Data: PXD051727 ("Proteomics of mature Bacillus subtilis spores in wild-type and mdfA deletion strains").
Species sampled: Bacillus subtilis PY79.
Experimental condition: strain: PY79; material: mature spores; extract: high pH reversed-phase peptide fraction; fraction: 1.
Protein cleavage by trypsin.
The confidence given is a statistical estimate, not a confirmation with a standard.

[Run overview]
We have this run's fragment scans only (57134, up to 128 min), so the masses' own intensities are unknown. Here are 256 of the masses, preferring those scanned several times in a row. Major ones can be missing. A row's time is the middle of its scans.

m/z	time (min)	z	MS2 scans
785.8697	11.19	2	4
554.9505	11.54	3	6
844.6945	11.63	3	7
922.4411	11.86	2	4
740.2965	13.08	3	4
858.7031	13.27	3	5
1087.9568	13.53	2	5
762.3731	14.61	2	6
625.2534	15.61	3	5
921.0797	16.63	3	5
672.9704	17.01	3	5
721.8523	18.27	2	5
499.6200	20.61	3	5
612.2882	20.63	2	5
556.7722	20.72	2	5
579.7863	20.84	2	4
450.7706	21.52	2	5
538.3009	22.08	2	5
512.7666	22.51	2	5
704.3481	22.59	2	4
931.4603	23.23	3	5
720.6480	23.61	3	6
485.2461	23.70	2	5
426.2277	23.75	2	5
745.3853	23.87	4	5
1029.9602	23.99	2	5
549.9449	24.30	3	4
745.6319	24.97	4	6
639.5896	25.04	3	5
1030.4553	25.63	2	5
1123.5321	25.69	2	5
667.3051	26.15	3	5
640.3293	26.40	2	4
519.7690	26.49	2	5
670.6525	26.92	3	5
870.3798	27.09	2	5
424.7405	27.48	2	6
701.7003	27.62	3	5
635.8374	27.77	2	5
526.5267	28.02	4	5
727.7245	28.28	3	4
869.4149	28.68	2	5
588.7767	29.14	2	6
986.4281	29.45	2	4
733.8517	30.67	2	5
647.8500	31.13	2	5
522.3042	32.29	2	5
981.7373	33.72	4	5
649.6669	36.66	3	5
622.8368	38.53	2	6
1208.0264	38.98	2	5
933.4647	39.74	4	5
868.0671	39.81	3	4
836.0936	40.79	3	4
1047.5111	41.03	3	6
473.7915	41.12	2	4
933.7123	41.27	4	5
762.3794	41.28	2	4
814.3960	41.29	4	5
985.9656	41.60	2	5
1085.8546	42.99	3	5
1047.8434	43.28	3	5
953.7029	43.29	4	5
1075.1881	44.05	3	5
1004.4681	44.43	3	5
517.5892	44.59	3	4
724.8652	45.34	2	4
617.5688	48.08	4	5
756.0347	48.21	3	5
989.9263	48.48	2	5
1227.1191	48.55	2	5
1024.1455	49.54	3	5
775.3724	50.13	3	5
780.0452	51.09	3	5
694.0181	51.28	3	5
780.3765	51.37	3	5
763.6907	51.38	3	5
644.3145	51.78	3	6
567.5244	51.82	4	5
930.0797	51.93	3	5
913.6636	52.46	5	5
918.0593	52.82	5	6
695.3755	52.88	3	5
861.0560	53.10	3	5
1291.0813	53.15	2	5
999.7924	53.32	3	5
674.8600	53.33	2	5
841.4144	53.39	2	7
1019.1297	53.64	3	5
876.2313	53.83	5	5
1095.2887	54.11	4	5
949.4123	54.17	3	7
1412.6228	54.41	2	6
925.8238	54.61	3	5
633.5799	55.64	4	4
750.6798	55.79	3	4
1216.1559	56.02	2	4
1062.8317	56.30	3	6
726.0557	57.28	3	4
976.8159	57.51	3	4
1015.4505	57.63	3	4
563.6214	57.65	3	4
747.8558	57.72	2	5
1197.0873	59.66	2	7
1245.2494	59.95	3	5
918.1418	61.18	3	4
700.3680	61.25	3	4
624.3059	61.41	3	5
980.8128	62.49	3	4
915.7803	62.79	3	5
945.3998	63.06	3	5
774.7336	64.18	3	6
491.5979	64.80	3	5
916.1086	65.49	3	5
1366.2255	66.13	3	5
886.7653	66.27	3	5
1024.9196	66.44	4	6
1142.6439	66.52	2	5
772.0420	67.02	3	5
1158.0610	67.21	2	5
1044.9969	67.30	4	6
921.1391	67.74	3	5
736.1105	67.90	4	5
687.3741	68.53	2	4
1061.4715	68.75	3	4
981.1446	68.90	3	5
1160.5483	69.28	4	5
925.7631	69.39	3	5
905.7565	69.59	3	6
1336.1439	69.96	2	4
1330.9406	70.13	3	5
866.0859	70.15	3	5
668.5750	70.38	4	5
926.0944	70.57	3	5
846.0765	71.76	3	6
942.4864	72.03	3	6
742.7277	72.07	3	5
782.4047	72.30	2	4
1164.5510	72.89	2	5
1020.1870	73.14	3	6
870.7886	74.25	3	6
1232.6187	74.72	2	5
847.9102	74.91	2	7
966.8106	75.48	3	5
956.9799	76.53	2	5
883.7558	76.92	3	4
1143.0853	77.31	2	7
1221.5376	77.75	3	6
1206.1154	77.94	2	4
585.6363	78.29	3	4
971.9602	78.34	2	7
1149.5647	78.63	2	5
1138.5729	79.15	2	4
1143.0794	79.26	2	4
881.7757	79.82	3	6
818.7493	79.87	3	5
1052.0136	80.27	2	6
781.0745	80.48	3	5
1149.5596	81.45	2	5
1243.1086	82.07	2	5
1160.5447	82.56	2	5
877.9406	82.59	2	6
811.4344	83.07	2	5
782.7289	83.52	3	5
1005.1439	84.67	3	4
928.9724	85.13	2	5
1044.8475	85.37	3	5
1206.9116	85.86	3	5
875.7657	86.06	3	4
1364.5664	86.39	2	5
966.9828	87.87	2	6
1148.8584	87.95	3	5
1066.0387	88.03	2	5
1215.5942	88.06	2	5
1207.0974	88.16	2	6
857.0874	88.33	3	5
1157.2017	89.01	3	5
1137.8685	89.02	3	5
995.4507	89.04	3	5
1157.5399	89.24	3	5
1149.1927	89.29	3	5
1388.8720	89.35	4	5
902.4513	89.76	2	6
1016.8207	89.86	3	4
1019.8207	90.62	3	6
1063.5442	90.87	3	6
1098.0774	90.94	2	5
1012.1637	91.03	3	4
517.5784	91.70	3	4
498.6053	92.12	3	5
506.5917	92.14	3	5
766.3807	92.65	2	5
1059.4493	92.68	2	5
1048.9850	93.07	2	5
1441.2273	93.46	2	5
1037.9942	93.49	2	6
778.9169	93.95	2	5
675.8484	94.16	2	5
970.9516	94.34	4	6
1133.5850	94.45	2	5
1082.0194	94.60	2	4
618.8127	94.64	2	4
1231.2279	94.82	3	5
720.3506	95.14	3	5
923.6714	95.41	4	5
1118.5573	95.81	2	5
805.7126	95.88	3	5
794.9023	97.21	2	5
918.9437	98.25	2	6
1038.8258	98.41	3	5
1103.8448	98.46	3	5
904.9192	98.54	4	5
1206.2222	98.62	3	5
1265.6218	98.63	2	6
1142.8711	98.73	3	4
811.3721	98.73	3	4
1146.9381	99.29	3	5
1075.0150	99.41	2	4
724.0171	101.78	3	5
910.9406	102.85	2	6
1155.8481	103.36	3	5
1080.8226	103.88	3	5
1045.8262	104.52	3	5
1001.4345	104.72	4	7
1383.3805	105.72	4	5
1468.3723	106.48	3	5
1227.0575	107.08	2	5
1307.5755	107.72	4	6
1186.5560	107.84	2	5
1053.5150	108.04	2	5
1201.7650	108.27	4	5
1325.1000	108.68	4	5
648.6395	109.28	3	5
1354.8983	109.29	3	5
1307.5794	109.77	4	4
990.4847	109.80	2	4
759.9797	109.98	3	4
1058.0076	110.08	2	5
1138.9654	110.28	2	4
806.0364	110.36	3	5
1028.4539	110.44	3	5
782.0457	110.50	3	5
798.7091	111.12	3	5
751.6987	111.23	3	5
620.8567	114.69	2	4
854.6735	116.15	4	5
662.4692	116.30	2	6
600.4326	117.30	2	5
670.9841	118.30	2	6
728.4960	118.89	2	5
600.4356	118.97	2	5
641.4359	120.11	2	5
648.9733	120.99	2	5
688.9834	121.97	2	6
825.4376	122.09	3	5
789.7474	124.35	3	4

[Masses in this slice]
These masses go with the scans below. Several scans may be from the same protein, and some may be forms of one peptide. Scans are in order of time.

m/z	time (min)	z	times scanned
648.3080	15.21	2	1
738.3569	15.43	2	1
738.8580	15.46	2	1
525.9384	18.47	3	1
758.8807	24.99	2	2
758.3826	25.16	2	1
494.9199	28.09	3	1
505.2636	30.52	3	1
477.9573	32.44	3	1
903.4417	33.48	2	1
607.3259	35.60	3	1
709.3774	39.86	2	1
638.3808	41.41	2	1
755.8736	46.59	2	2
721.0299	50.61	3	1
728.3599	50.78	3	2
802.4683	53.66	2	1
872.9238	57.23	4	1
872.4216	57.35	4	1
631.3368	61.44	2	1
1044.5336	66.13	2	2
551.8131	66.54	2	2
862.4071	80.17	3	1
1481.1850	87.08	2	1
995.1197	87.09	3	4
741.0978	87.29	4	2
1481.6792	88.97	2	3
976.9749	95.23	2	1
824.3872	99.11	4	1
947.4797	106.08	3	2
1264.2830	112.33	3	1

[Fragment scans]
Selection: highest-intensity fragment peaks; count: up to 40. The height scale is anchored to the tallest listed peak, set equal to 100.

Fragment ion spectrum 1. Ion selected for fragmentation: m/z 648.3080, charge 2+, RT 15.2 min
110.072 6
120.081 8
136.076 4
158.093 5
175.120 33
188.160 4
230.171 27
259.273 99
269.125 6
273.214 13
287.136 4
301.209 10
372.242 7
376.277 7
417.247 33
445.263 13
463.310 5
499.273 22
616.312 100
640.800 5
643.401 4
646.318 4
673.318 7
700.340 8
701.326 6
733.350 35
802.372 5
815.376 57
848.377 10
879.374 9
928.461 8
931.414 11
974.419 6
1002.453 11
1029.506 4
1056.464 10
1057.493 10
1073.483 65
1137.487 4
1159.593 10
What it could be:
1. [+229.1629]-AM[+15.9949]DSNDLER (confident, 99%)
Protein: Large ribosomal subunit assembly factor BipA (bipA, O07631)
Assignments: 158.09 y(1)-NH3; 175.12 y(1); 230.17 tag ion; 273.21 a(1); 287.14 y(2)-NH3; 301.21 b(1); 417.25 y(3); 499.27 b(3)-CH4SO; 616.31 prec-CH4SO^2; 646.32 y(5); 733.35 y(6); 815.38 b(6)-CH4SO; 848.38 y(7); 879.37 b(6); 928.46 b(7)-CH4SO; 931.41 y(8)-CH4SO

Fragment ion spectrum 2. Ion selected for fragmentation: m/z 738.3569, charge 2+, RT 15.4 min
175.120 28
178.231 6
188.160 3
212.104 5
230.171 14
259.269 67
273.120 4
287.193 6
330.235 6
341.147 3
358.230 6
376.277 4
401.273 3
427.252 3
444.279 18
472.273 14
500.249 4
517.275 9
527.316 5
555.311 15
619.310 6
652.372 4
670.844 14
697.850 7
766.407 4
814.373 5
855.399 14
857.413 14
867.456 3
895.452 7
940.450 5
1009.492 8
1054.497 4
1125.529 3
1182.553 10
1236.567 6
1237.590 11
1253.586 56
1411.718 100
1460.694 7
What it could be:
1. [+229.1629]-GANM[+15.9949]PNENIDR (confident, 99%)
Protein: Probable transcriptional regulatory protein YrbC (yrbC, P94447)
Assignments: 175.12 y(1); 230.17 tag ion; 273.12 y(2)-NH3; 287.19 b(1); 330.24 a(2); 341.15 int PNE; 358.23 b(2); 444.28 a(3); 472.27 b(3); 500.25 y(4)-NH3; 517.28 y(4); 555.31 b(4)-CH4SO; 619.31 b(4); 766.41 b(6)-CH4SO; 857.41 y(7); 895.45 b(7)-CH4SO; 940.45 y(8)-CH4SO; 1009.49 b(8)-CH4SO; 1054.50 y(9)-CH4SO; 1125.53 y(10)-CH4SO

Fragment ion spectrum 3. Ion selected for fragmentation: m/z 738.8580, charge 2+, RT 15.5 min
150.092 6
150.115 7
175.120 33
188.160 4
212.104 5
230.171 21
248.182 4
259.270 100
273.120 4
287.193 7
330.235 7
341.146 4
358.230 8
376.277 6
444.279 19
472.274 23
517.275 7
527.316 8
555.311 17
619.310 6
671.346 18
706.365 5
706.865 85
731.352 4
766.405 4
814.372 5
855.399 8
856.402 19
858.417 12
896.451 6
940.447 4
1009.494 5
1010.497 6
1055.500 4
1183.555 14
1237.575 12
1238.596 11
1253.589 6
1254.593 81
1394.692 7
What it could be:
1. [+229.1629]-GANM[+15.9949]PNENIDR as its M+1 isotope (confident, 98%)
Protein: Probable transcriptional regulatory protein YrbC (yrbC, P94447)
Assignments: 175.12 y(1); 230.17 tag ion; 273.12 y(2)-NH3; 287.19 b(1); 330.24 a(2); 358.23 b(2); 444.28 a(3); 472.27 b(3); 517.28 y(4); 555.31 b(4)-CH4SO; 619.31 b(4); 706.37 prec-CH4SO^2; 706.87 prec-CH4SO^2 M+1; 766.41 b(6)-CH4SO; 940.45 y(8)-CH4SO; 1009.49 b(8)-CH4SO; 1010.50 b(8)-CH4SO M+1

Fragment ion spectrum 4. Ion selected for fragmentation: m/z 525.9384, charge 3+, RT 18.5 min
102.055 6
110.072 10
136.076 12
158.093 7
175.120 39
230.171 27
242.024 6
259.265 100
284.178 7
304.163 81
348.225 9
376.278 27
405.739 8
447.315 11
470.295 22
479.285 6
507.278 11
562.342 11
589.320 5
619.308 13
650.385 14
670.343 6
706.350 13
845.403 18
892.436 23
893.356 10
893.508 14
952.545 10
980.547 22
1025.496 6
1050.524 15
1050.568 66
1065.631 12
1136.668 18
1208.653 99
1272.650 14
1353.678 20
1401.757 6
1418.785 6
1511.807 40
What it could be:
1. [+229.1629]-TRPM[+15.9949]PESIDER (probable, 90%)
Protein: Uncharacterized ATP-dependent helicase YprA (yprA, P50830)
Assignments: 102.06 immonium E; 158.09 y(1)-NH3; 175.12 y(1); 230.17 tag ion; 284.18 b(3)-NH3^2; 304.16 y(2); 470.30 b(2)-NH3; 619.31 y(5); 845.40 y(7); 893.51 b(6)-CH4SO; 980.55 b(7)-CH4SO; 1025.50 y(9)-CH4SO; 1208.65 b(9)-CH4SO; 1272.65 b(9)

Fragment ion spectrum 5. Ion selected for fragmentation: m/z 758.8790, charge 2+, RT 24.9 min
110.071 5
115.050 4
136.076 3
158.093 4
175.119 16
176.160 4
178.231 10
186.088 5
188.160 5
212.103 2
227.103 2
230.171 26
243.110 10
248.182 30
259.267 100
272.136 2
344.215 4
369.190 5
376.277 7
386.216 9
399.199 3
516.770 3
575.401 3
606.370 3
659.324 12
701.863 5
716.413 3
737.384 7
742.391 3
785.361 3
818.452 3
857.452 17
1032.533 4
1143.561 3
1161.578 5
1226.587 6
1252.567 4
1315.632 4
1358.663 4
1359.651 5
What it could be:
1. [+229.1629]-EGGADPEANSALR as its M+1 isotope (possible, 50%)
Protein: Probable transcriptional regulatory protein YrbC (yrbC, P94447), if the peptide is right
Assignments: 158.09 y(1)-NH3; 175.12 y(1); 230.17 tag ion; 659.32 b(5); 742.39 y(7)-H2O; 857.45 y(8)

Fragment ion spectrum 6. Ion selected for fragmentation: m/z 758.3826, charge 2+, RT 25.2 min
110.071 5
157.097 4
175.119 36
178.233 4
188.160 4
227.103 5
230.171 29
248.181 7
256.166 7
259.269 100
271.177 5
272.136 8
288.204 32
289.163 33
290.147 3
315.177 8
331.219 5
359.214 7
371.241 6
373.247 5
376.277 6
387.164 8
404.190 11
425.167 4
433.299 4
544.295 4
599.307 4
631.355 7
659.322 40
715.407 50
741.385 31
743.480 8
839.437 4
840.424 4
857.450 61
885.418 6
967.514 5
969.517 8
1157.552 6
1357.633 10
What it could be:
1. [+229.1629]-EGGADPEANSALR (confident, 99%)
Protein: Probable transcriptional regulatory protein YrbC (yrbC, P94447)
Assignments: 175.12 y(1); 230.17 tag ion; 271.18 y(2)-NH3; 288.20 y(2); 331.22 a(1); 359.21 b(1); 544.30 b(4); 631.36 y(6); 659.32 b(5); 839.44 y(8)-H2O; 840.42 y(8)-NH3; 857.45 y(8); 885.42 b(7); 1157.55 y(12)

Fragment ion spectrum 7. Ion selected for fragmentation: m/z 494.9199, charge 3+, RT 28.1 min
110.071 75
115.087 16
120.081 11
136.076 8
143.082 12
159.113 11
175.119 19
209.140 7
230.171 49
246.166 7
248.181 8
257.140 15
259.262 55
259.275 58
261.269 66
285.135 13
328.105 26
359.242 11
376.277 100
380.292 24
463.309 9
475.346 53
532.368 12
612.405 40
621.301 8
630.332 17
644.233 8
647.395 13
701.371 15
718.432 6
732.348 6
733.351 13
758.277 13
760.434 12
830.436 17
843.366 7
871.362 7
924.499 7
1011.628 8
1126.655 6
What it could be:
1. HFEDDNIHVK[+229.1629] (confident, 99%)
Protein: Uncharacterized protein YkgA (ykgA, O34497)
Assignments: 110.07 immonium H; 120.08 immonium F; 230.17 tag ion; 257.14 a(2); 285.14 b(2); 376.28 y(1); 475.35 y(2); 612.41 y(3); 644.23 b(5); 758.28 b(6); 843.37 a(7); 871.36 b(7)

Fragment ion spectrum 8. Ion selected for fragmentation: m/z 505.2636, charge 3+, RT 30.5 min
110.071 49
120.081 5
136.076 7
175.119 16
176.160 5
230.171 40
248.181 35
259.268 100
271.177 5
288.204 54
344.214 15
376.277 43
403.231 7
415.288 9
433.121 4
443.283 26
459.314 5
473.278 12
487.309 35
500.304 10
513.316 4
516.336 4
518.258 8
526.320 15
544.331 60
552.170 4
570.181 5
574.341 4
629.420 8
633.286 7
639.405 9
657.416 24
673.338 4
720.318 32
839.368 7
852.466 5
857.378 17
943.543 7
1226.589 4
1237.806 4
What it could be:
1. [+229.1629]-NVTIHSDDDLR (confident, 99%)
Protein: Uncharacterized ABC transporter ATP-binding protein YhaQ (yhaQ, C0SPB4)
Assignments: 110.07 immonium H; 175.12 y(1); 230.17 tag ion; 271.18 y(2)-NH3; 288.20 y(2); 344.21 b(1); 403.23 y(3); 415.29 a(2); 433.12 int SDDD; 443.28 b(2); 516.34 a(3); 518.26 y(4); 526.32 b(3)-H2O; 544.33 b(3); 629.42 a(4); 633.29 y(5); 639.41 b(4)-H2O; 657.42 b(4); 720.32 y(6); 839.37 y(7)-H2O; 857.38 y(7); 1226.59 b(9)

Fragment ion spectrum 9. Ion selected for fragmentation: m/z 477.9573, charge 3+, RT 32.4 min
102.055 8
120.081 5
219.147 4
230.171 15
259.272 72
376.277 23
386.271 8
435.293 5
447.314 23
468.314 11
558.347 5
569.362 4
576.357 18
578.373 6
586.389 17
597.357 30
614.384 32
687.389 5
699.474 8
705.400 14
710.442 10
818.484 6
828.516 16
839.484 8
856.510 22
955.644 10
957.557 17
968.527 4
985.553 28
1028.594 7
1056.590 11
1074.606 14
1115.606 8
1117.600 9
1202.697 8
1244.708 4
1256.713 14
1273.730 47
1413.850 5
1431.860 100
What it could be:
1. [+229.1629]-RVEIEEAK[+229.1629] (confident, 99%)
Protein: Large ribosomal subunit assembly factor BipA (bipA, O07631)
Assignments: 102.06 immonium E; 230.17 tag ion; 376.28 y(1); 386.27 b(1); 447.31 y(2); 468.31 b(2)-NH3; 558.35 y(3)-H2O; 576.36 y(3); 586.39 a(3); 597.36 b(3)-NH3; 614.38 b(3); 687.39 y(4)-H2O; 705.40 y(4); 710.44 b(4)-NH3; 818.48 y(5); 828.52 a(5); 839.48 b(5)-NH3; 856.51 b(5); 957.56 a(6); 968.53 b(6)-NH3; 985.55 b(6); 1028.59 y(7)-H2O; 1056.59 b(7); 1431.86 prec

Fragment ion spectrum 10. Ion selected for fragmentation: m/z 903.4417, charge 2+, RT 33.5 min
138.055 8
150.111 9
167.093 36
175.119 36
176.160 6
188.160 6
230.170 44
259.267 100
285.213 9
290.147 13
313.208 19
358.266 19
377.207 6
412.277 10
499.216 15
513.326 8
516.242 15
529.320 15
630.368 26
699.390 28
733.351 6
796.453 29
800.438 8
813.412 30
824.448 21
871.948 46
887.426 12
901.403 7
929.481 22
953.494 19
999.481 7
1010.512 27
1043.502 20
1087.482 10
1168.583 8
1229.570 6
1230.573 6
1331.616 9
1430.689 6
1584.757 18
What it could be:
1. [+229.1629]-M[+15.9949]VTADTEPVTPEDR (confident, 99%)
Protein: Putative phosphinothricin acetyltransferase YwnH (ywnH, P71043)
Assignments: 175.12 y(1); 230.17 tag ion; 290.15 y(2); 377.21 b(1); 412.28 b(2)-CH4SO; 499.22 y(4)-NH3; 513.33 b(3)-CH4SO; 516.24 y(4); 699.39 b(5)-CH4SO; 800.44 b(6)-CH4SO; 813.41 y(7); 929.48 b(7)-CH4SO; 1043.50 y(9); 1229.57 y(11); 1230.57 y(11) M+1

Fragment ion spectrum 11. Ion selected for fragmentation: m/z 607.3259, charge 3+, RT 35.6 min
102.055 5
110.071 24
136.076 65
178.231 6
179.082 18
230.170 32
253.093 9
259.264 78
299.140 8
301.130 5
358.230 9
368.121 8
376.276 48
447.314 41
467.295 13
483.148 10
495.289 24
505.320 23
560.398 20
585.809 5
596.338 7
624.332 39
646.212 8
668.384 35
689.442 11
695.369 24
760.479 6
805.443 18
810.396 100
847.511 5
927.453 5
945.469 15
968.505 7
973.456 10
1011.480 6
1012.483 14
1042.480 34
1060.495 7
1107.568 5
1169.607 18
What it could be:
1. [+229.1629]-QHEADYSAELAK[+229.1629] (confident, 99%)
Protein: Endospore coat-associated protein YheC (yheC, O07544)
Assignments: 102.06 immonium E; 110.07 immonium H; 136.08 immonium Y; 230.17 tag ion; 358.23 b(1); 376.28 y(1); 447.31 y(2); 467.30 a(2); 495.29 b(2); 560.40 y(3); 596.34 a(3); 624.33 b(3); 689.44 y(4); 695.37 b(4); 760.48 y(5); 810.40 b(5); 847.51 y(6); 945.47 a(6); 973.46 b(6); 1042.48 b(7)-H2O; 1060.50 b(7)

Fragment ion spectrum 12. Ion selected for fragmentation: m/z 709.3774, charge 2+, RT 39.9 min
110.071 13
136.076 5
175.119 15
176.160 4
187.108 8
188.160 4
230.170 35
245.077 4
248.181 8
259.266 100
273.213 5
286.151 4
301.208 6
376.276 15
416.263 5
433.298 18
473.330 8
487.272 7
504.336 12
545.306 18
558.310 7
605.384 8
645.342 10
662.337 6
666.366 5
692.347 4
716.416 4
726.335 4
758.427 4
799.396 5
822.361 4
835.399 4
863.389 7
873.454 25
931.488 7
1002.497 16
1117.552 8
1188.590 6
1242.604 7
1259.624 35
What it could be:
1. [+229.1629]-AGEASLDELQR (confident, 99%)
Protein: Benzil reductase ((S)-benzoin forming) (yueD, O32099)
Assignments: 175.12 y(1); 230.17 tag ion; 273.21 a(1); 286.15 y(2)-NH3; 301.21 b(1); 416.26 y(3); 487.27 b(3); 545.31 y(4); 558.31 b(4); 645.34 b(5); 758.43 b(6); 873.45 b(7); 931.49 y(8); 1002.50 b(8); 1117.55 y(10)

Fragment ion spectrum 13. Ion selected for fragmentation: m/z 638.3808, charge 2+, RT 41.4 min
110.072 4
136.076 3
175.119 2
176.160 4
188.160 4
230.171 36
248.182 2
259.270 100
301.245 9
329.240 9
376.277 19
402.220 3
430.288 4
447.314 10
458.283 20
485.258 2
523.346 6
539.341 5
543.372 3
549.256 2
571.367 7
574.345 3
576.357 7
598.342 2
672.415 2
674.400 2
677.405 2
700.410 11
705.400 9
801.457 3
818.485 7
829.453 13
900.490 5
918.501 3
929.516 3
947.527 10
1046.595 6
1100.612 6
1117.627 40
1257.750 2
Compared with scan 9, this peptide measures about 156.10 Da lighter. Shared peaks include scan 9's y(1), y(2), y(3), y(4) and y(5). Moved by the same mass: scan 9's b(3) to 458.28 (b(2) here), b(5) to 700.41 (b(4) here), b(6) to 829.45 (b(5) here), b(7) to 900.49 (b(6) here).
What it could be:
1. [+229.1629]-VEIEEAK[+229.1629] (confident, 99%)
Protein: Large ribosomal subunit assembly factor BipA (bipA, O07631)
Assignments: 230.17 tag ion; 301.25 a(1); 329.24 b(1); 376.28 y(1); 430.29 a(2); 447.31 y(2); 458.28 b(2); 543.37 a(3); 571.37 b(3); 576.36 y(3); 672.42 a(4); 700.41 b(4); 705.40 y(4); 801.46 y(5)-NH3; 818.49 y(5); 829.45 b(5); 900.49 b(6); 929.52 y(6)-H2O; 947.53 y(6)

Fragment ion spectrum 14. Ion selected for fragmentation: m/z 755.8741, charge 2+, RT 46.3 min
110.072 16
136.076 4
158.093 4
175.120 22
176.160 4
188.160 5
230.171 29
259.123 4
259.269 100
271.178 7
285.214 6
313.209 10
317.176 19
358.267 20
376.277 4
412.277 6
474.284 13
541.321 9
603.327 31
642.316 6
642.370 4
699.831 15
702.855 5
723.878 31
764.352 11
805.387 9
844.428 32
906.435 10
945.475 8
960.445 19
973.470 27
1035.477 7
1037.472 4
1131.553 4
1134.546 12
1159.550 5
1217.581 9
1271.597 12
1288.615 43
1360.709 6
What it could be:
1. [+229.1629]-M[+15.9949]VETSDEWIR (confident, 99%)
Protein: Beta-ketoacyl-[acyl-carrier-protein] synthase III 1 (fabHA, O34746)
Assignments: 158.09 y(1)-NH3; 175.12 y(1); 230.17 tag ion; 271.18 y(2)-NH3; 412.28 b(2)-CH4SO; 474.28 y(3); 541.32 b(3)-CH4SO; 603.33 y(4); 642.37 b(4)-CH4SO; 723.88 prec-CH4SO^2; 805.39 y(6); 844.43 b(6)-CH4SO; 906.44 y(7); 973.47 b(7)-CH4SO; 1035.48 y(8); 1037.47 b(7); 1134.55 y(9); 1159.55 b(8)-CH4SO

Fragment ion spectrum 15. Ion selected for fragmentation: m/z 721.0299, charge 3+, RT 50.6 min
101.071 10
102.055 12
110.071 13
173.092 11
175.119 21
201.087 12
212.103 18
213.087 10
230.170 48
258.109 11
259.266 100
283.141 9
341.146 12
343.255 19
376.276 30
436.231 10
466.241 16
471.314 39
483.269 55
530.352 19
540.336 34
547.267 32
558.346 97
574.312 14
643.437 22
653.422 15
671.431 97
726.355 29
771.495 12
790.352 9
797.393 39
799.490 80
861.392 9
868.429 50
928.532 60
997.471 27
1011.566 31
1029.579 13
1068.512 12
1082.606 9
What it could be:
1. [+229.1629]-LQSLQETAEAANEPM[+15.9949]QR (confident, 99%)
Protein: Uncharacterized protein YkuJ (ykuJ, O34588)
Assignments: 101.07 immonium Q; 102.06 immonium E; 173.09 int TA; 175.12 y(1); 201.09 int AE; 230.17 tag ion; 258.11 int QE; 341.15 int NEP; 343.26 b(1); 471.31 b(2); 483.27 y(4)-CH4SO; 530.35 a(3); 540.34 b(3)-H2O; 547.27 y(4); 558.35 b(3); 643.44 a(4); 653.42 b(4)-H2O; 671.43 b(4); 726.36 y(6)-CH4SO; 771.50 a(5); 790.35 y(6); 797.39 y(7)-CH4SO; 799.49 b(5); 861.39 y(7); 868.43 y(8)-CH4SO; 928.53 b(6); 997.47 y(9)-CH4SO; 1011.57 b(7)-H2O; 1029.58 b(7); 1068.51 y(10)-CH4SO; 1082.61 b(8)-H2O

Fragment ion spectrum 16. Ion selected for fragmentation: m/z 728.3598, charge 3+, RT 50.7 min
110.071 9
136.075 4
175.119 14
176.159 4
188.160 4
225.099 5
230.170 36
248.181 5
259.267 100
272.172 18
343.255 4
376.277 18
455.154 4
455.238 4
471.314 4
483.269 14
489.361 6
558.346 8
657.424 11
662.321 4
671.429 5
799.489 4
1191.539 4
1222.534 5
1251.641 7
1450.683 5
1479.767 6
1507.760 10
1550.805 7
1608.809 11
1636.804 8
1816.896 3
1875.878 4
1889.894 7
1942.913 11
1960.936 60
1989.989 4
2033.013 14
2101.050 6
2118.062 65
What it could be:
1. [+229.1629]-LQSLQETAEAANEPM[+15.9949]QR and a sodium ion in place of a proton (+21.982 Da), position not fixed by the fragments (possible, 40%)
Protein: Uncharacterized protein YkuJ (ykuJ, O34588), if the peptide is right
Assignments: 175.12 y(1); 230.17 tag ion; 343.26 b(1); 471.31 b(2); 483.27 y(4)-CH4SO; 558.35 b(3); 671.43 b(4); 799.49 b(5); 1191.54 y(11)-CH4SO; 1251.64 b(9); 1479.77 a(12); 1507.76 b(12); 1608.81 a(13); 1636.80 b(13); 1816.90 b(15)-CH4SO

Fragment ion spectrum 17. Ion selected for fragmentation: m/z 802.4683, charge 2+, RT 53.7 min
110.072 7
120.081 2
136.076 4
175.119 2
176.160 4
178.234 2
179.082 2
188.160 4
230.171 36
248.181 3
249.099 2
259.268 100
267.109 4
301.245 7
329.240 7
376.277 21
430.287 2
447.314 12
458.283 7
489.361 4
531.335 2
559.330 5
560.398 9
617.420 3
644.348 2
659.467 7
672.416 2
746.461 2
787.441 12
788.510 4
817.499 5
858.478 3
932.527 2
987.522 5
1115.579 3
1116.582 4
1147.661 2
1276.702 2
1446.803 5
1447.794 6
What it could be:
1. [+229.1629]-VETLDAEQIK[+229.1629] (confident, 99%)
Protein: ATP-dependent zinc metalloprotease FtsH (ftsH, P37476)
Assignments: 230.17 tag ion; 301.25 a(1); 329.24 b(1); 376.28 y(1); 430.29 a(2); 458.28 b(2); 489.36 y(2); 531.34 a(3); 559.33 b(3); 617.42 y(3); 672.42 b(4); 746.46 y(4); 787.44 b(5); 817.50 y(5); 858.48 b(6); 932.53 y(6); 987.52 b(7); 1115.58 b(8); 1116.58 b(8) M+1

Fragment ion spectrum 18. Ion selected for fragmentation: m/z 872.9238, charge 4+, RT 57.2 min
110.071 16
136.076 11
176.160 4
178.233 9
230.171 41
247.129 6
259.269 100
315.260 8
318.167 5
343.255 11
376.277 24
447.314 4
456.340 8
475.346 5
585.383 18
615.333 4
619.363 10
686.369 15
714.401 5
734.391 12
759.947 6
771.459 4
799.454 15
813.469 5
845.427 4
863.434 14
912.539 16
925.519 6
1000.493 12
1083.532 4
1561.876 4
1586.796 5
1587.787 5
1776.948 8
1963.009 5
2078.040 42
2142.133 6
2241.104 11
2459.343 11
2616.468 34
What it could be:
1. [+229.1629]-IIEPQDYDK[+229.1629]TDADDYVM[+15.9949]HEDNEK[+229.1629] as its M+2 isotope (confident, 99%)
Protein: Uncharacterized protein YvbH (yvbH, O32245)
Assignments: 110.07 immonium H; 136.08 immonium Y; 230.17 tag ion; 315.26 a(1); 343.26 b(1); 376.28 y(1); 456.34 b(2); 585.38 b(3); 619.36 y(3); 734.39 y(4); 845.43 y(5)-H2O; 863.43 y(5); 925.52 b(6); 1000.49 y(6); 1083.53 y(7)-CH4SO; 1776.95 b(11); 1963.01 b(13); 2078.04 b(14); 2241.10 b(15)

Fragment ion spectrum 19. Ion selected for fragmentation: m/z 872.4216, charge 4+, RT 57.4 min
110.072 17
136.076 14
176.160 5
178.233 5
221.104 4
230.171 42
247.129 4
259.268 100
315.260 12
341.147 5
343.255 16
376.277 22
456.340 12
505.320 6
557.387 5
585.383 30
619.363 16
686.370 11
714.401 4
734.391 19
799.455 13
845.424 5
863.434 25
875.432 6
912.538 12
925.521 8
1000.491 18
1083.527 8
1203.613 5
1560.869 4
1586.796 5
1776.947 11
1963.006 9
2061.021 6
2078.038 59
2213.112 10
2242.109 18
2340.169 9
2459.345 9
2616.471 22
What it could be:
1. [+229.1629]-IIEPQDYDK[+229.1629]TDADDYVM[+15.9949]HEDNEK[+229.1629] (confident, 99%)
Protein: Uncharacterized protein YvbH (yvbH, O32245)
Assignments: 110.07 immonium H; 136.08 immonium Y; 230.17 tag ion; 315.26 a(1); 341.15 int PQD; 343.26 b(1); 376.28 y(1); 456.34 b(2); 505.32 y(2); 557.39 a(3); 585.38 b(3); 619.36 y(3); 734.39 y(4); 845.42 y(5)-H2O; 863.43 y(5); 875.43 b(18)^3; 925.52 b(6); 1000.49 y(6); 1083.53 y(7)-CH4SO; 1203.61 b(8); 1560.87 b(9); 1776.95 b(11); 1963.01 b(13); 2061.02 b(14)-NH3; 2078.04 b(14); 2340.17 b(16)

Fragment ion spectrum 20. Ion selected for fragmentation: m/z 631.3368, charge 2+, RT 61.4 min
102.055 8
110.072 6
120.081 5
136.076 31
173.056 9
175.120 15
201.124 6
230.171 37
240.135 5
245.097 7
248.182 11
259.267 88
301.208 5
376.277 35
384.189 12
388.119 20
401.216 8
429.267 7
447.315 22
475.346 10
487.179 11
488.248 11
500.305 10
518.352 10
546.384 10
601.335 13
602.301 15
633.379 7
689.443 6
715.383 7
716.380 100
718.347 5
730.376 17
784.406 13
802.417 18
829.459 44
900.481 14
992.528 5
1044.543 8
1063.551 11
What it could be: none found
A peptide near this m/z would explain some peaks: [+229.1629]-AAGATDIYAVELSPER, 3+, precursor 631.34. Ions: 175.12 y(1); 401.22 y(3); 429.27 b(3); 488.25 y(4); 500.31 b(4); 716.38 b(6); 730.38 y(6); 829.46 b(7); 900.48 y(8); 992.53 b(8)

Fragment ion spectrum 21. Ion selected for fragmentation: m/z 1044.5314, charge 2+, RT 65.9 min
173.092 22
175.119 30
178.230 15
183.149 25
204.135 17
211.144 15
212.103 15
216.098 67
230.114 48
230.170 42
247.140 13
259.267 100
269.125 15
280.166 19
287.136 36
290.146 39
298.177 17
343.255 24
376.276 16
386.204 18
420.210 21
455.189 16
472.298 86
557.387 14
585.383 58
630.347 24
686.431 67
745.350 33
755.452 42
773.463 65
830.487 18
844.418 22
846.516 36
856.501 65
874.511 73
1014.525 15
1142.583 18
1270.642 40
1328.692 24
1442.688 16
What it could be:
1. NTAVLFGDGAGAAVVGPVSDDR (probable, 90%)
Protein: Beta-ketoacyl-[acyl-carrier-protein] synthase III 1 (fabHA, O34746)
Assignments: 175.12 y(1); 216.10 b(2); 269.13 b(3)-H2O; 287.14 b(3); 290.15 y(2); 386.20 b(4); 745.35 y(7); 844.42 y(8); 1014.53 y(10); 1142.58 y(12); 1270.64 y(14); 1442.69 y(16)

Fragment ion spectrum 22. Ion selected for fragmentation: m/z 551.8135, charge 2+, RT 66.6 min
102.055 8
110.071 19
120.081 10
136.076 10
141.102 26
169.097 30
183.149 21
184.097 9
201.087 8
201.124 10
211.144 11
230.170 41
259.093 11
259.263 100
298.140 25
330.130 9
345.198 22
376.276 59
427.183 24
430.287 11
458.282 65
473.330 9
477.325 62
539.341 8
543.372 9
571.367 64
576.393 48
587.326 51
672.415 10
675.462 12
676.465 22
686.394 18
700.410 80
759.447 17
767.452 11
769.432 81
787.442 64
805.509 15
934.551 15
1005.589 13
What it could be:
1. [+229.1629]-DLIESPLS (likely, 65%)
Protein: UDP-N-acetylmuramoyl-tripeptide--D-alanyl-D-alanine ligase (murF, P96613), if the peptide is right
Assignments: 102.06 immonium E; 201.12 y(2)-H2O; 230.17 tag ion; 345.20 b(1); 430.29 a(2); 458.28 b(2); 543.37 a(3); 571.37 b(3); 672.42 a(4); 700.41 b(4); 759.45 a(5); 769.43 b(5)-H2O; 787.44 b(5)

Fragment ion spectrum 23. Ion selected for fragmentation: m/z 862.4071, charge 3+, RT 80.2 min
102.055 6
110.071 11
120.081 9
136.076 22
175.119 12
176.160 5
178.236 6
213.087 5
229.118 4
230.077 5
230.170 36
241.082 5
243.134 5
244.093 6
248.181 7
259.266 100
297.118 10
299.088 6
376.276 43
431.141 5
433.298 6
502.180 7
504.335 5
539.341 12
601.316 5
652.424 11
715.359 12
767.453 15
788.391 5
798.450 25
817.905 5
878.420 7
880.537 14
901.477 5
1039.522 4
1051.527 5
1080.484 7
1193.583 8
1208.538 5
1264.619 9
What it could be:
1. [+229.1629]-NEQNYSDQIAYEIDQEIQR (probable, 90%)
Protein: ATP-dependent zinc metalloprotease FtsH (ftsH, P37476)
Assignments: 102.06 immonium E; 136.08 immonium Y; 175.12 y(1); 230.17 tag ion; 601.32 b(3); 715.36 b(4); 788.39 y(6); 878.42 b(5); 901.48 y(7); 1080.48 b(7); 1193.58 y(9); 1208.54 b(8); 1264.62 y(10)

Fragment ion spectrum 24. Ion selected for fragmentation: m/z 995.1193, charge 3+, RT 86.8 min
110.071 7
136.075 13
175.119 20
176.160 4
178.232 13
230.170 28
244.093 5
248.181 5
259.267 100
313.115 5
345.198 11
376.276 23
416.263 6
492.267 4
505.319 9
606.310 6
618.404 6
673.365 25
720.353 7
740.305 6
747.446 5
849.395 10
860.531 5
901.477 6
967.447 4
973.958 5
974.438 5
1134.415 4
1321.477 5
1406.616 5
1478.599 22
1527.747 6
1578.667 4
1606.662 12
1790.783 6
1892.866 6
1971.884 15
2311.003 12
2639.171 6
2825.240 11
Compared with scan 23, the neutral mass is about 398.14 Da heavier. The peaks in common include scan 23's y(1) and y(7). Shifted by that mass: that scan's b(7) to 1478.60 (b(10) here), b(8) to 1606.66 (b(11) here).
What it could be:
1. [+229.1629]-DFNNEQNYSDQIAYEIDQEIQR and a sodium ion in place of a proton (+21.982 Da), position not fixed by the fragments (probable, 90%)
Protein: ATP-dependent zinc metalloprotease FtsH (ftsH, P37476)
Assignments: 136.08 immonium Y; 175.12 y(1); 230.17 tag ion; 345.20 b(1); 416.26 y(3); 492.27 b(2); 606.31 b(3); 673.37 y(5); 720.35 b(4); 849.40 b(5); 901.48 y(7); 1478.60 b(10); 1578.67 a(11); 1606.66 b(11); 1790.78 b(13); 1892.87 y(15); 2311.00 b(17); 2639.17 y(21)

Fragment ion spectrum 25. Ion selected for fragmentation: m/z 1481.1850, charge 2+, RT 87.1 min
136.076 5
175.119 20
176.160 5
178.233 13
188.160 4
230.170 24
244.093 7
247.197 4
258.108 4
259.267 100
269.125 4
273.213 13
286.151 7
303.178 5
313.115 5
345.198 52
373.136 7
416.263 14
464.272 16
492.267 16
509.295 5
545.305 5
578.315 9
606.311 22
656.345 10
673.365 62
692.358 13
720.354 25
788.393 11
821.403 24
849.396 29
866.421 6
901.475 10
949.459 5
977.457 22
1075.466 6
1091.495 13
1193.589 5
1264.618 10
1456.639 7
Against scan 24, the neutral mass is about 21.98 Da lighter. Shared peaks include scan 24's b(2), b(3), b(4), b(5), y(1), y(3), y(5) and y(7).
What it could be:
1. [+229.1629]-DFNNEQNYSDQIAYEIDQEIQR (confident, 99%)
Protein: ATP-dependent zinc metalloprotease FtsH (ftsH, P37476)
Assignments: 136.08 immonium Y; 175.12 y(1); 230.17 tag ion; 244.09 int NE; 258.11 int EQ; 286.15 y(2)-NH3; 303.18 y(2); 345.20 b(1); 373.14 int DQE; 416.26 y(3); 464.27 a(2); 492.27 b(2); 545.31 y(4); 578.32 a(3); 606.31 b(3); 656.35 y(5)-NH3; 673.37 y(5); 692.36 a(4); 720.35 b(4); 788.39 y(6); 821.40 a(5); 849.40 b(5); 901.48 y(7); 949.46 a(6); 977.46 b(6); 1091.50 b(7); 1193.59 y(9); 1264.62 y(10)

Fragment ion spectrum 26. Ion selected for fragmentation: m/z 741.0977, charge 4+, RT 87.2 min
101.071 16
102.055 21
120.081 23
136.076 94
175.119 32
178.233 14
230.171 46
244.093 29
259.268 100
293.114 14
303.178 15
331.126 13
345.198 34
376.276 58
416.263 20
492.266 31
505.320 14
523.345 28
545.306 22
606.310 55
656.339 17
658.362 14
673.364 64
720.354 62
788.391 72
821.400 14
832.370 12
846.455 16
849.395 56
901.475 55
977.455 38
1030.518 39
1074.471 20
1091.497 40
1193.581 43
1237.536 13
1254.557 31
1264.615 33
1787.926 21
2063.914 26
Same neutral mass as scan 25, at another charge and at about the same time. The peaks in common include scan 25's y(2), y(3), y(4), y(5), y(6), y(7), y(9) and y(10).
What it could be:
1. [+229.1629]-DFNNEQNYSDQIAYEIDQEIQR (confident, 99%)
Protein: ATP-dependent zinc metalloprotease FtsH (ftsH, P37476)
Assignments: 101.07 immonium Q; 102.06 immonium E; 120.08 immonium F; 136.08 immonium Y; 175.12 y(1); 230.17 tag ion; 244.09 int NE; 293.11 int YE; 303.18 y(2); 331.13 int SDQ; 345.20 b(1); 416.26 y(3); 492.27 b(2); 545.31 y(4); 606.31 b(3); 656.34 y(5)-NH3; 673.36 y(5); 720.35 b(4); 788.39 y(6); 821.40 a(5); 832.37 b(5)-NH3; 849.40 b(5); 901.48 y(7); 977.46 b(6); 1030.52 y(8); 1074.47 b(7)-NH3; 1091.50 b(7); 1193.58 y(9); 1237.54 b(8)-NH3; 1254.56 b(8); 1264.62 y(10)

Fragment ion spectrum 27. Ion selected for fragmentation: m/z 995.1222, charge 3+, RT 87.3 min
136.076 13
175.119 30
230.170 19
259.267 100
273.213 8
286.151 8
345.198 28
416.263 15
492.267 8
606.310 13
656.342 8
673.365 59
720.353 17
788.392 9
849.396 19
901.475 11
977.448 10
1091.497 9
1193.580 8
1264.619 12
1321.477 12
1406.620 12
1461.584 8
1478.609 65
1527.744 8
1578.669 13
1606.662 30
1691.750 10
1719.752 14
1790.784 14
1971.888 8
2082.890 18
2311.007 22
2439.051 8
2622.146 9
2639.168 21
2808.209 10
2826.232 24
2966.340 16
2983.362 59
Same precursor as scan 24. The peaks in common include that scan's b(11), b(13), b(17), y(1), y(3), y(5), y(7) and y(21).
What it could be:
1. [+229.1629]-DFNNEQNYSDQIAYEIDQEIQR and a sodium ion in place of a proton (+21.982 Da), position not fixed by the fragments (probable, 90%)
Protein: ATP-dependent zinc metalloprotease FtsH (ftsH, P37476)
Assignments: 136.08 immonium Y; 175.12 y(1); 230.17 tag ion; 286.15 y(2)-NH3; 345.20 b(1); 416.26 y(3); 492.27 b(2); 606.31 b(3); 656.34 y(5)-NH3; 673.37 y(5); 720.35 b(4); 788.39 y(6); 849.40 b(5); 901.48 y(7); 977.45 b(6); 1091.50 b(7); 1193.58 y(9); 1264.62 y(10); 1461.58 b(10)-NH3; 1478.61 b(10); 1578.67 a(11); 1606.66 b(11); 1691.75 a(12); 1719.75 b(12); 1790.78 b(13); 2082.89 b(15); 2311.01 b(17); 2439.05 b(18); 2622.15 y(21)-NH3; 2639.17 y(21); 2983.36 prec

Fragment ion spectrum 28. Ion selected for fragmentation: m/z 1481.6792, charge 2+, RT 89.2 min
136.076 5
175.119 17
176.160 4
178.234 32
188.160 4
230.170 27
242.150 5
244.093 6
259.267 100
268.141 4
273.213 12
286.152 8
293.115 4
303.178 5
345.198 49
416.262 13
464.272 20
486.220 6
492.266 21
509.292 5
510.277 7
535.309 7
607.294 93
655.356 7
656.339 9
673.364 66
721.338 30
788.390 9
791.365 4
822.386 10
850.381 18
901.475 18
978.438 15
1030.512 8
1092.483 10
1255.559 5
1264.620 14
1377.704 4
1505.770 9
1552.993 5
Against scan 26, this peptide measures about 0.98 Da heavier. Shared peaks include scan 26's y(1), y(2), y(3), y(5), y(6), y(7), y(8) and y(10). Shifted by that mass: scan 26's b(3) to 607.29, b(4) to 721.34, b(5) to 850.38, b(6) to 978.44, b(7) to 1092.48.
What it could be:
1. [+229.1629]-DFN[+0.9840]NEQNYSDQIAYEIDQEIQR (confident, 98%)
Protein: ATP-dependent zinc metalloprotease FtsH (ftsH, P37476)
Assignments: 136.08 immonium Y; 175.12 y(1); 230.17 tag ion; 242.15 int QI; 244.09 int NE; 286.15 y(2)-NH3; 293.12 int YE; 303.18 y(2); 345.20 b(1); 416.26 y(3); 464.27 a(2); 486.22 int EIDQ; 492.27 b(2); 607.29 b(3); 655.36 y(5)-H2O; 656.34 y(5)-NH3; 673.36 y(5); 721.34 b(4); 788.39 y(6); 822.39 a(5); 850.38 b(5); 901.48 y(7); 978.44 b(6); 1030.51 y(8); 1092.48 b(7); 1264.62 y(10); 1377.70 y(11); 1505.77 y(12)

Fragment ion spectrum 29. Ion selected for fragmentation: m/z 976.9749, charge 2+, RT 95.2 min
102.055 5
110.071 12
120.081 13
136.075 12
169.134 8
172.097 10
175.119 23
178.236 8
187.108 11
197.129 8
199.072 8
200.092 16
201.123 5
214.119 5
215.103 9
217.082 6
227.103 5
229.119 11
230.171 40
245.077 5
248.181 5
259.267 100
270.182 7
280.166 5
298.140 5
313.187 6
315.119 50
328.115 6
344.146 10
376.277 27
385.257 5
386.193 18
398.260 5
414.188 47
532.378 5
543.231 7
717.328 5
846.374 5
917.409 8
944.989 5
What it could be: none found

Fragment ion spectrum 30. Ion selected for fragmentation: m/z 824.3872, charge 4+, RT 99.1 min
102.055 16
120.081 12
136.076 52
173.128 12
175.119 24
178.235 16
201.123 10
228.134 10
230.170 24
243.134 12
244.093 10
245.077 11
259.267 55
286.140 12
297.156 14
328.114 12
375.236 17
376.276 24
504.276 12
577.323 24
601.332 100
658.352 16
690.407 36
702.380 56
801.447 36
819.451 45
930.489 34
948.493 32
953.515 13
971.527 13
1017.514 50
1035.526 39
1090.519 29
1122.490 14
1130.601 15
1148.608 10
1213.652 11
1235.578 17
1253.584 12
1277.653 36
What it could be:
1. [+229.1629]-IM[+15.9949]SLEESLEYLNEDEYC[+57.0215]EVTPESIR as its M+1 isotope (probable, 95%)
Protein: Large ribosomal subunit assembly factor BipA (bipA, O07631)
Assignments: 102.06 immonium E; 136.08 immonium Y; 173.13 int SL-CO; 175.12 y(1); 201.12 int SL; 228.13 int LN; 230.17 tag ion; 243.13 int LE; 244.09 int NE; 245.08 int ED; 375.24 y(3); 504.28 y(4); 577.32 b(3); 601.33 y(5); 690.41 b(4); 702.38 y(6); 801.45 y(7); 819.45 b(5); 930.49 y(8); 948.49 b(6); 971.53 b(7)-CH4SO; 1017.51 b(7)-H2O; 1035.53 b(7); 1090.52 y(9); 1130.60 b(8)-H2O; 1148.61 b(8); 1213.65 b(9)-CH4SO; 1235.58 y(10)-H2O; 1253.58 y(10); 1277.65 b(9)

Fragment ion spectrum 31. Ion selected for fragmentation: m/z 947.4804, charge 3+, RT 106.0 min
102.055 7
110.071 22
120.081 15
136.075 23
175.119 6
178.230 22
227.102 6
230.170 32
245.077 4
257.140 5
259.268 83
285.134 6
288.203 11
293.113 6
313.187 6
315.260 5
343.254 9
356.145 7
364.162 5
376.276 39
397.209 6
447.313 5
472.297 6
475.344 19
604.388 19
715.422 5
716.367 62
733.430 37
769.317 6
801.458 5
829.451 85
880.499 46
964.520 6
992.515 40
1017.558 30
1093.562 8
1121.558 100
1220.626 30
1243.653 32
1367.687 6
What it could be:
1. [+229.1629]-IEEDLYEVFTEPEHFEEVK[+229.1629] (confident, 99%)
Protein: Probable transcriptional regulatory protein YrbC (yrbC, P94447)
Assignments: 102.06 immonium E; 110.07 immonium H; 120.08 immonium F; 136.08 immonium Y; 227.10 int EP; 230.17 tag ion; 245.08 int ED; 257.14 int HF-CO; 285.13 int HF; 293.11 int YE; 315.26 a(1); 343.25 b(1); 356.15 int EPE; 364.16 int PEH; 376.28 y(1); 472.30 b(2); 475.34 y(2); 604.39 y(3); 715.42 y(4)-H2O; 716.37 b(4); 733.43 y(4); 769.32 int PEHFEE; 801.46 a(5); 829.45 b(5); 880.50 y(5); 964.52 a(6); 992.52 b(6); 1017.56 y(6); 1093.56 a(7); 1121.56 b(7); 1220.63 b(8); 1243.65 y(8); 1367.69 b(9)

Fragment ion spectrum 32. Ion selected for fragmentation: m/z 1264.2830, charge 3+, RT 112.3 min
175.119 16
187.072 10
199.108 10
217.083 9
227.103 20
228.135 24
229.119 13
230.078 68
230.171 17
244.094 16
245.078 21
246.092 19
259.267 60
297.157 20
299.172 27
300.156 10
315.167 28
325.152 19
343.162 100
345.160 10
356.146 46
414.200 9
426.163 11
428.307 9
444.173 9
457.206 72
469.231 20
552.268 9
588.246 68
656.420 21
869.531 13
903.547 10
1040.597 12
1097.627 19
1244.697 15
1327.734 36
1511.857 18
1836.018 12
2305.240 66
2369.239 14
What it could be: none found

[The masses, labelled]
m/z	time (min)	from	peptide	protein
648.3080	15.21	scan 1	[+229.1629]-AM[+15.9949]DSNDLER	bipA
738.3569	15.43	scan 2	[+229.1629]-GANM[+15.9949]PNENIDR	yrbC
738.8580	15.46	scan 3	[+229.1629]-GANM[+15.9949]PNENIDR as its M+1 isotope	yrbC
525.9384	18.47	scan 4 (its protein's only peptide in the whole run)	[+229.1629]-TRPM[+15.9949]PESIDER	yprA (rests on one peptide)
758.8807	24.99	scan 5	[+229.1629]-EGGADPEANSALR as its M+1 isotope (uncertain)	yrbC, if the peptide is right
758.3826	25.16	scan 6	[+229.1629]-EGGADPEANSALR	yrbC
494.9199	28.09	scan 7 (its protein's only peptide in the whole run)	HFEDDNIHVK[+229.1629]	ykgA (rests on one peptide)
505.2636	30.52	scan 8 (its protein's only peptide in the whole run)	[+229.1629]-NVTIHSDDDLR	yhaQ (rests on one peptide)
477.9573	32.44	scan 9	[+229.1629]-RVEIEEAK[+229.1629]	bipA
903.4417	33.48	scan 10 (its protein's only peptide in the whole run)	[+229.1629]-M[+15.9949]VTADTEPVTPEDR	ywnH (rests on one peptide)
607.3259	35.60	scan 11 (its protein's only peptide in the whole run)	[+229.1629]-QHEADYSAELAK[+229.1629]	yheC (rests on one peptide)
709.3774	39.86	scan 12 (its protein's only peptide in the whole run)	[+229.1629]-AGEASLDELQR	yueD (rests on one peptide)
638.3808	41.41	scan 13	[+229.1629]-VEIEEAK[+229.1629]	bipA
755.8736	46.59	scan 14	[+229.1629]-M[+15.9949]VETSDEWIR	fabHA
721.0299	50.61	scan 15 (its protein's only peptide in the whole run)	[+229.1629]-LQSLQETAEAANEPM[+15.9949]QR	ykuJ (rests on one peptide)
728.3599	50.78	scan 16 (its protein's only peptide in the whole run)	[+229.1629]-LQSLQETAEAANEPM[+15.9949]QR + a sodium ion in place of a proton (+21.982 Da) (site open) (only a guess)	ykuJ, if the peptide is right (rests on one peptide)
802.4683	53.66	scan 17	[+229.1629]-VETLDAEQIK[+229.1629]	ftsH
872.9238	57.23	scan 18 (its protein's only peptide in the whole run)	[+229.1629]-IIEPQDYDK[+229.1629]TDADDYVM[+15.9949]HEDNEK[+229.1629] as its M+2 isotope	yvbH (rests on one peptide)
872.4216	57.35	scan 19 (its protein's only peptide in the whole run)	[+229.1629]-IIEPQDYDK[+229.1629]TDADDYVM[+15.9949]HEDNEK[+229.1629]	yvbH (rests on one peptide)
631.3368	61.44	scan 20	unlabelled	-
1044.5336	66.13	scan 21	NTAVLFGDGAGAAVVGPVSDDR	fabHA
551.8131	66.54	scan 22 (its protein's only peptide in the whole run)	[+229.1629]-DLIESPLS (uncertain)	murF, if the peptide is right (rests on one peptide)
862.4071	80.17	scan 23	[+229.1629]-NEQNYSDQIAYEIDQEIQR	ftsH
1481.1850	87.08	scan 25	[+229.1629]-DFNNEQNYSDQIAYEIDQEIQR	ftsH
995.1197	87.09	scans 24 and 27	[+229.1629]-DFNNEQNYSDQIAYEIDQEIQR plus a sodium ion in place of a proton (+21.982 Da), site not determined	ftsH
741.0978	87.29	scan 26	[+229.1629]-DFNNEQNYSDQIAYEIDQEIQR	ftsH
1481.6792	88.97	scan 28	[+229.1629]-DFN[+0.9840]NEQNYSDQIAYEIDQEIQR	ftsH
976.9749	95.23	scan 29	unlabelled	-
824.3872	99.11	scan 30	[+229.1629]-IM[+15.9949]SLEESLEYLNEDEYC[+57.0215]EVTPESIR as its M+1 isotope	bipA
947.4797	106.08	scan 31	[+229.1629]-IEEDLYEVFTEPEHFEEVK[+229.1629]	yrbC
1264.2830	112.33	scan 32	unlabelled	-

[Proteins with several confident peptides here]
- Scans 1, 9, 13 and 30: 4 peptides of Large ribosomal subunit assembly factor BipA (bipA, O07631). These scans cover residues 44-52, 264-271 and 564-588 of its 612 residues.
- Scans 2, 3, 6 and 31: 3 peptides of Probable transcriptional regulatory protein YrbC (yrbC, P94447). These scans cover residues 38-50, 58-68 and 168-186 of its 240 residues. Scan 5 may belong here too.
- Scans 14 and 21: 2 peptides of Beta-ketoacyl-[acyl-carrier-protein] synthase III 1 (fabHA, O34746). These scans cover residues 25-34 and 152-173 of its 312 residues.
- Scans 17, 23, 24, 25, 26, 27 and 28: 3 peptides of ATP-dependent zinc metalloprotease FtsH (ftsH, P37476). These scans cover residues 538-559 and 589-598 of its 637 residues.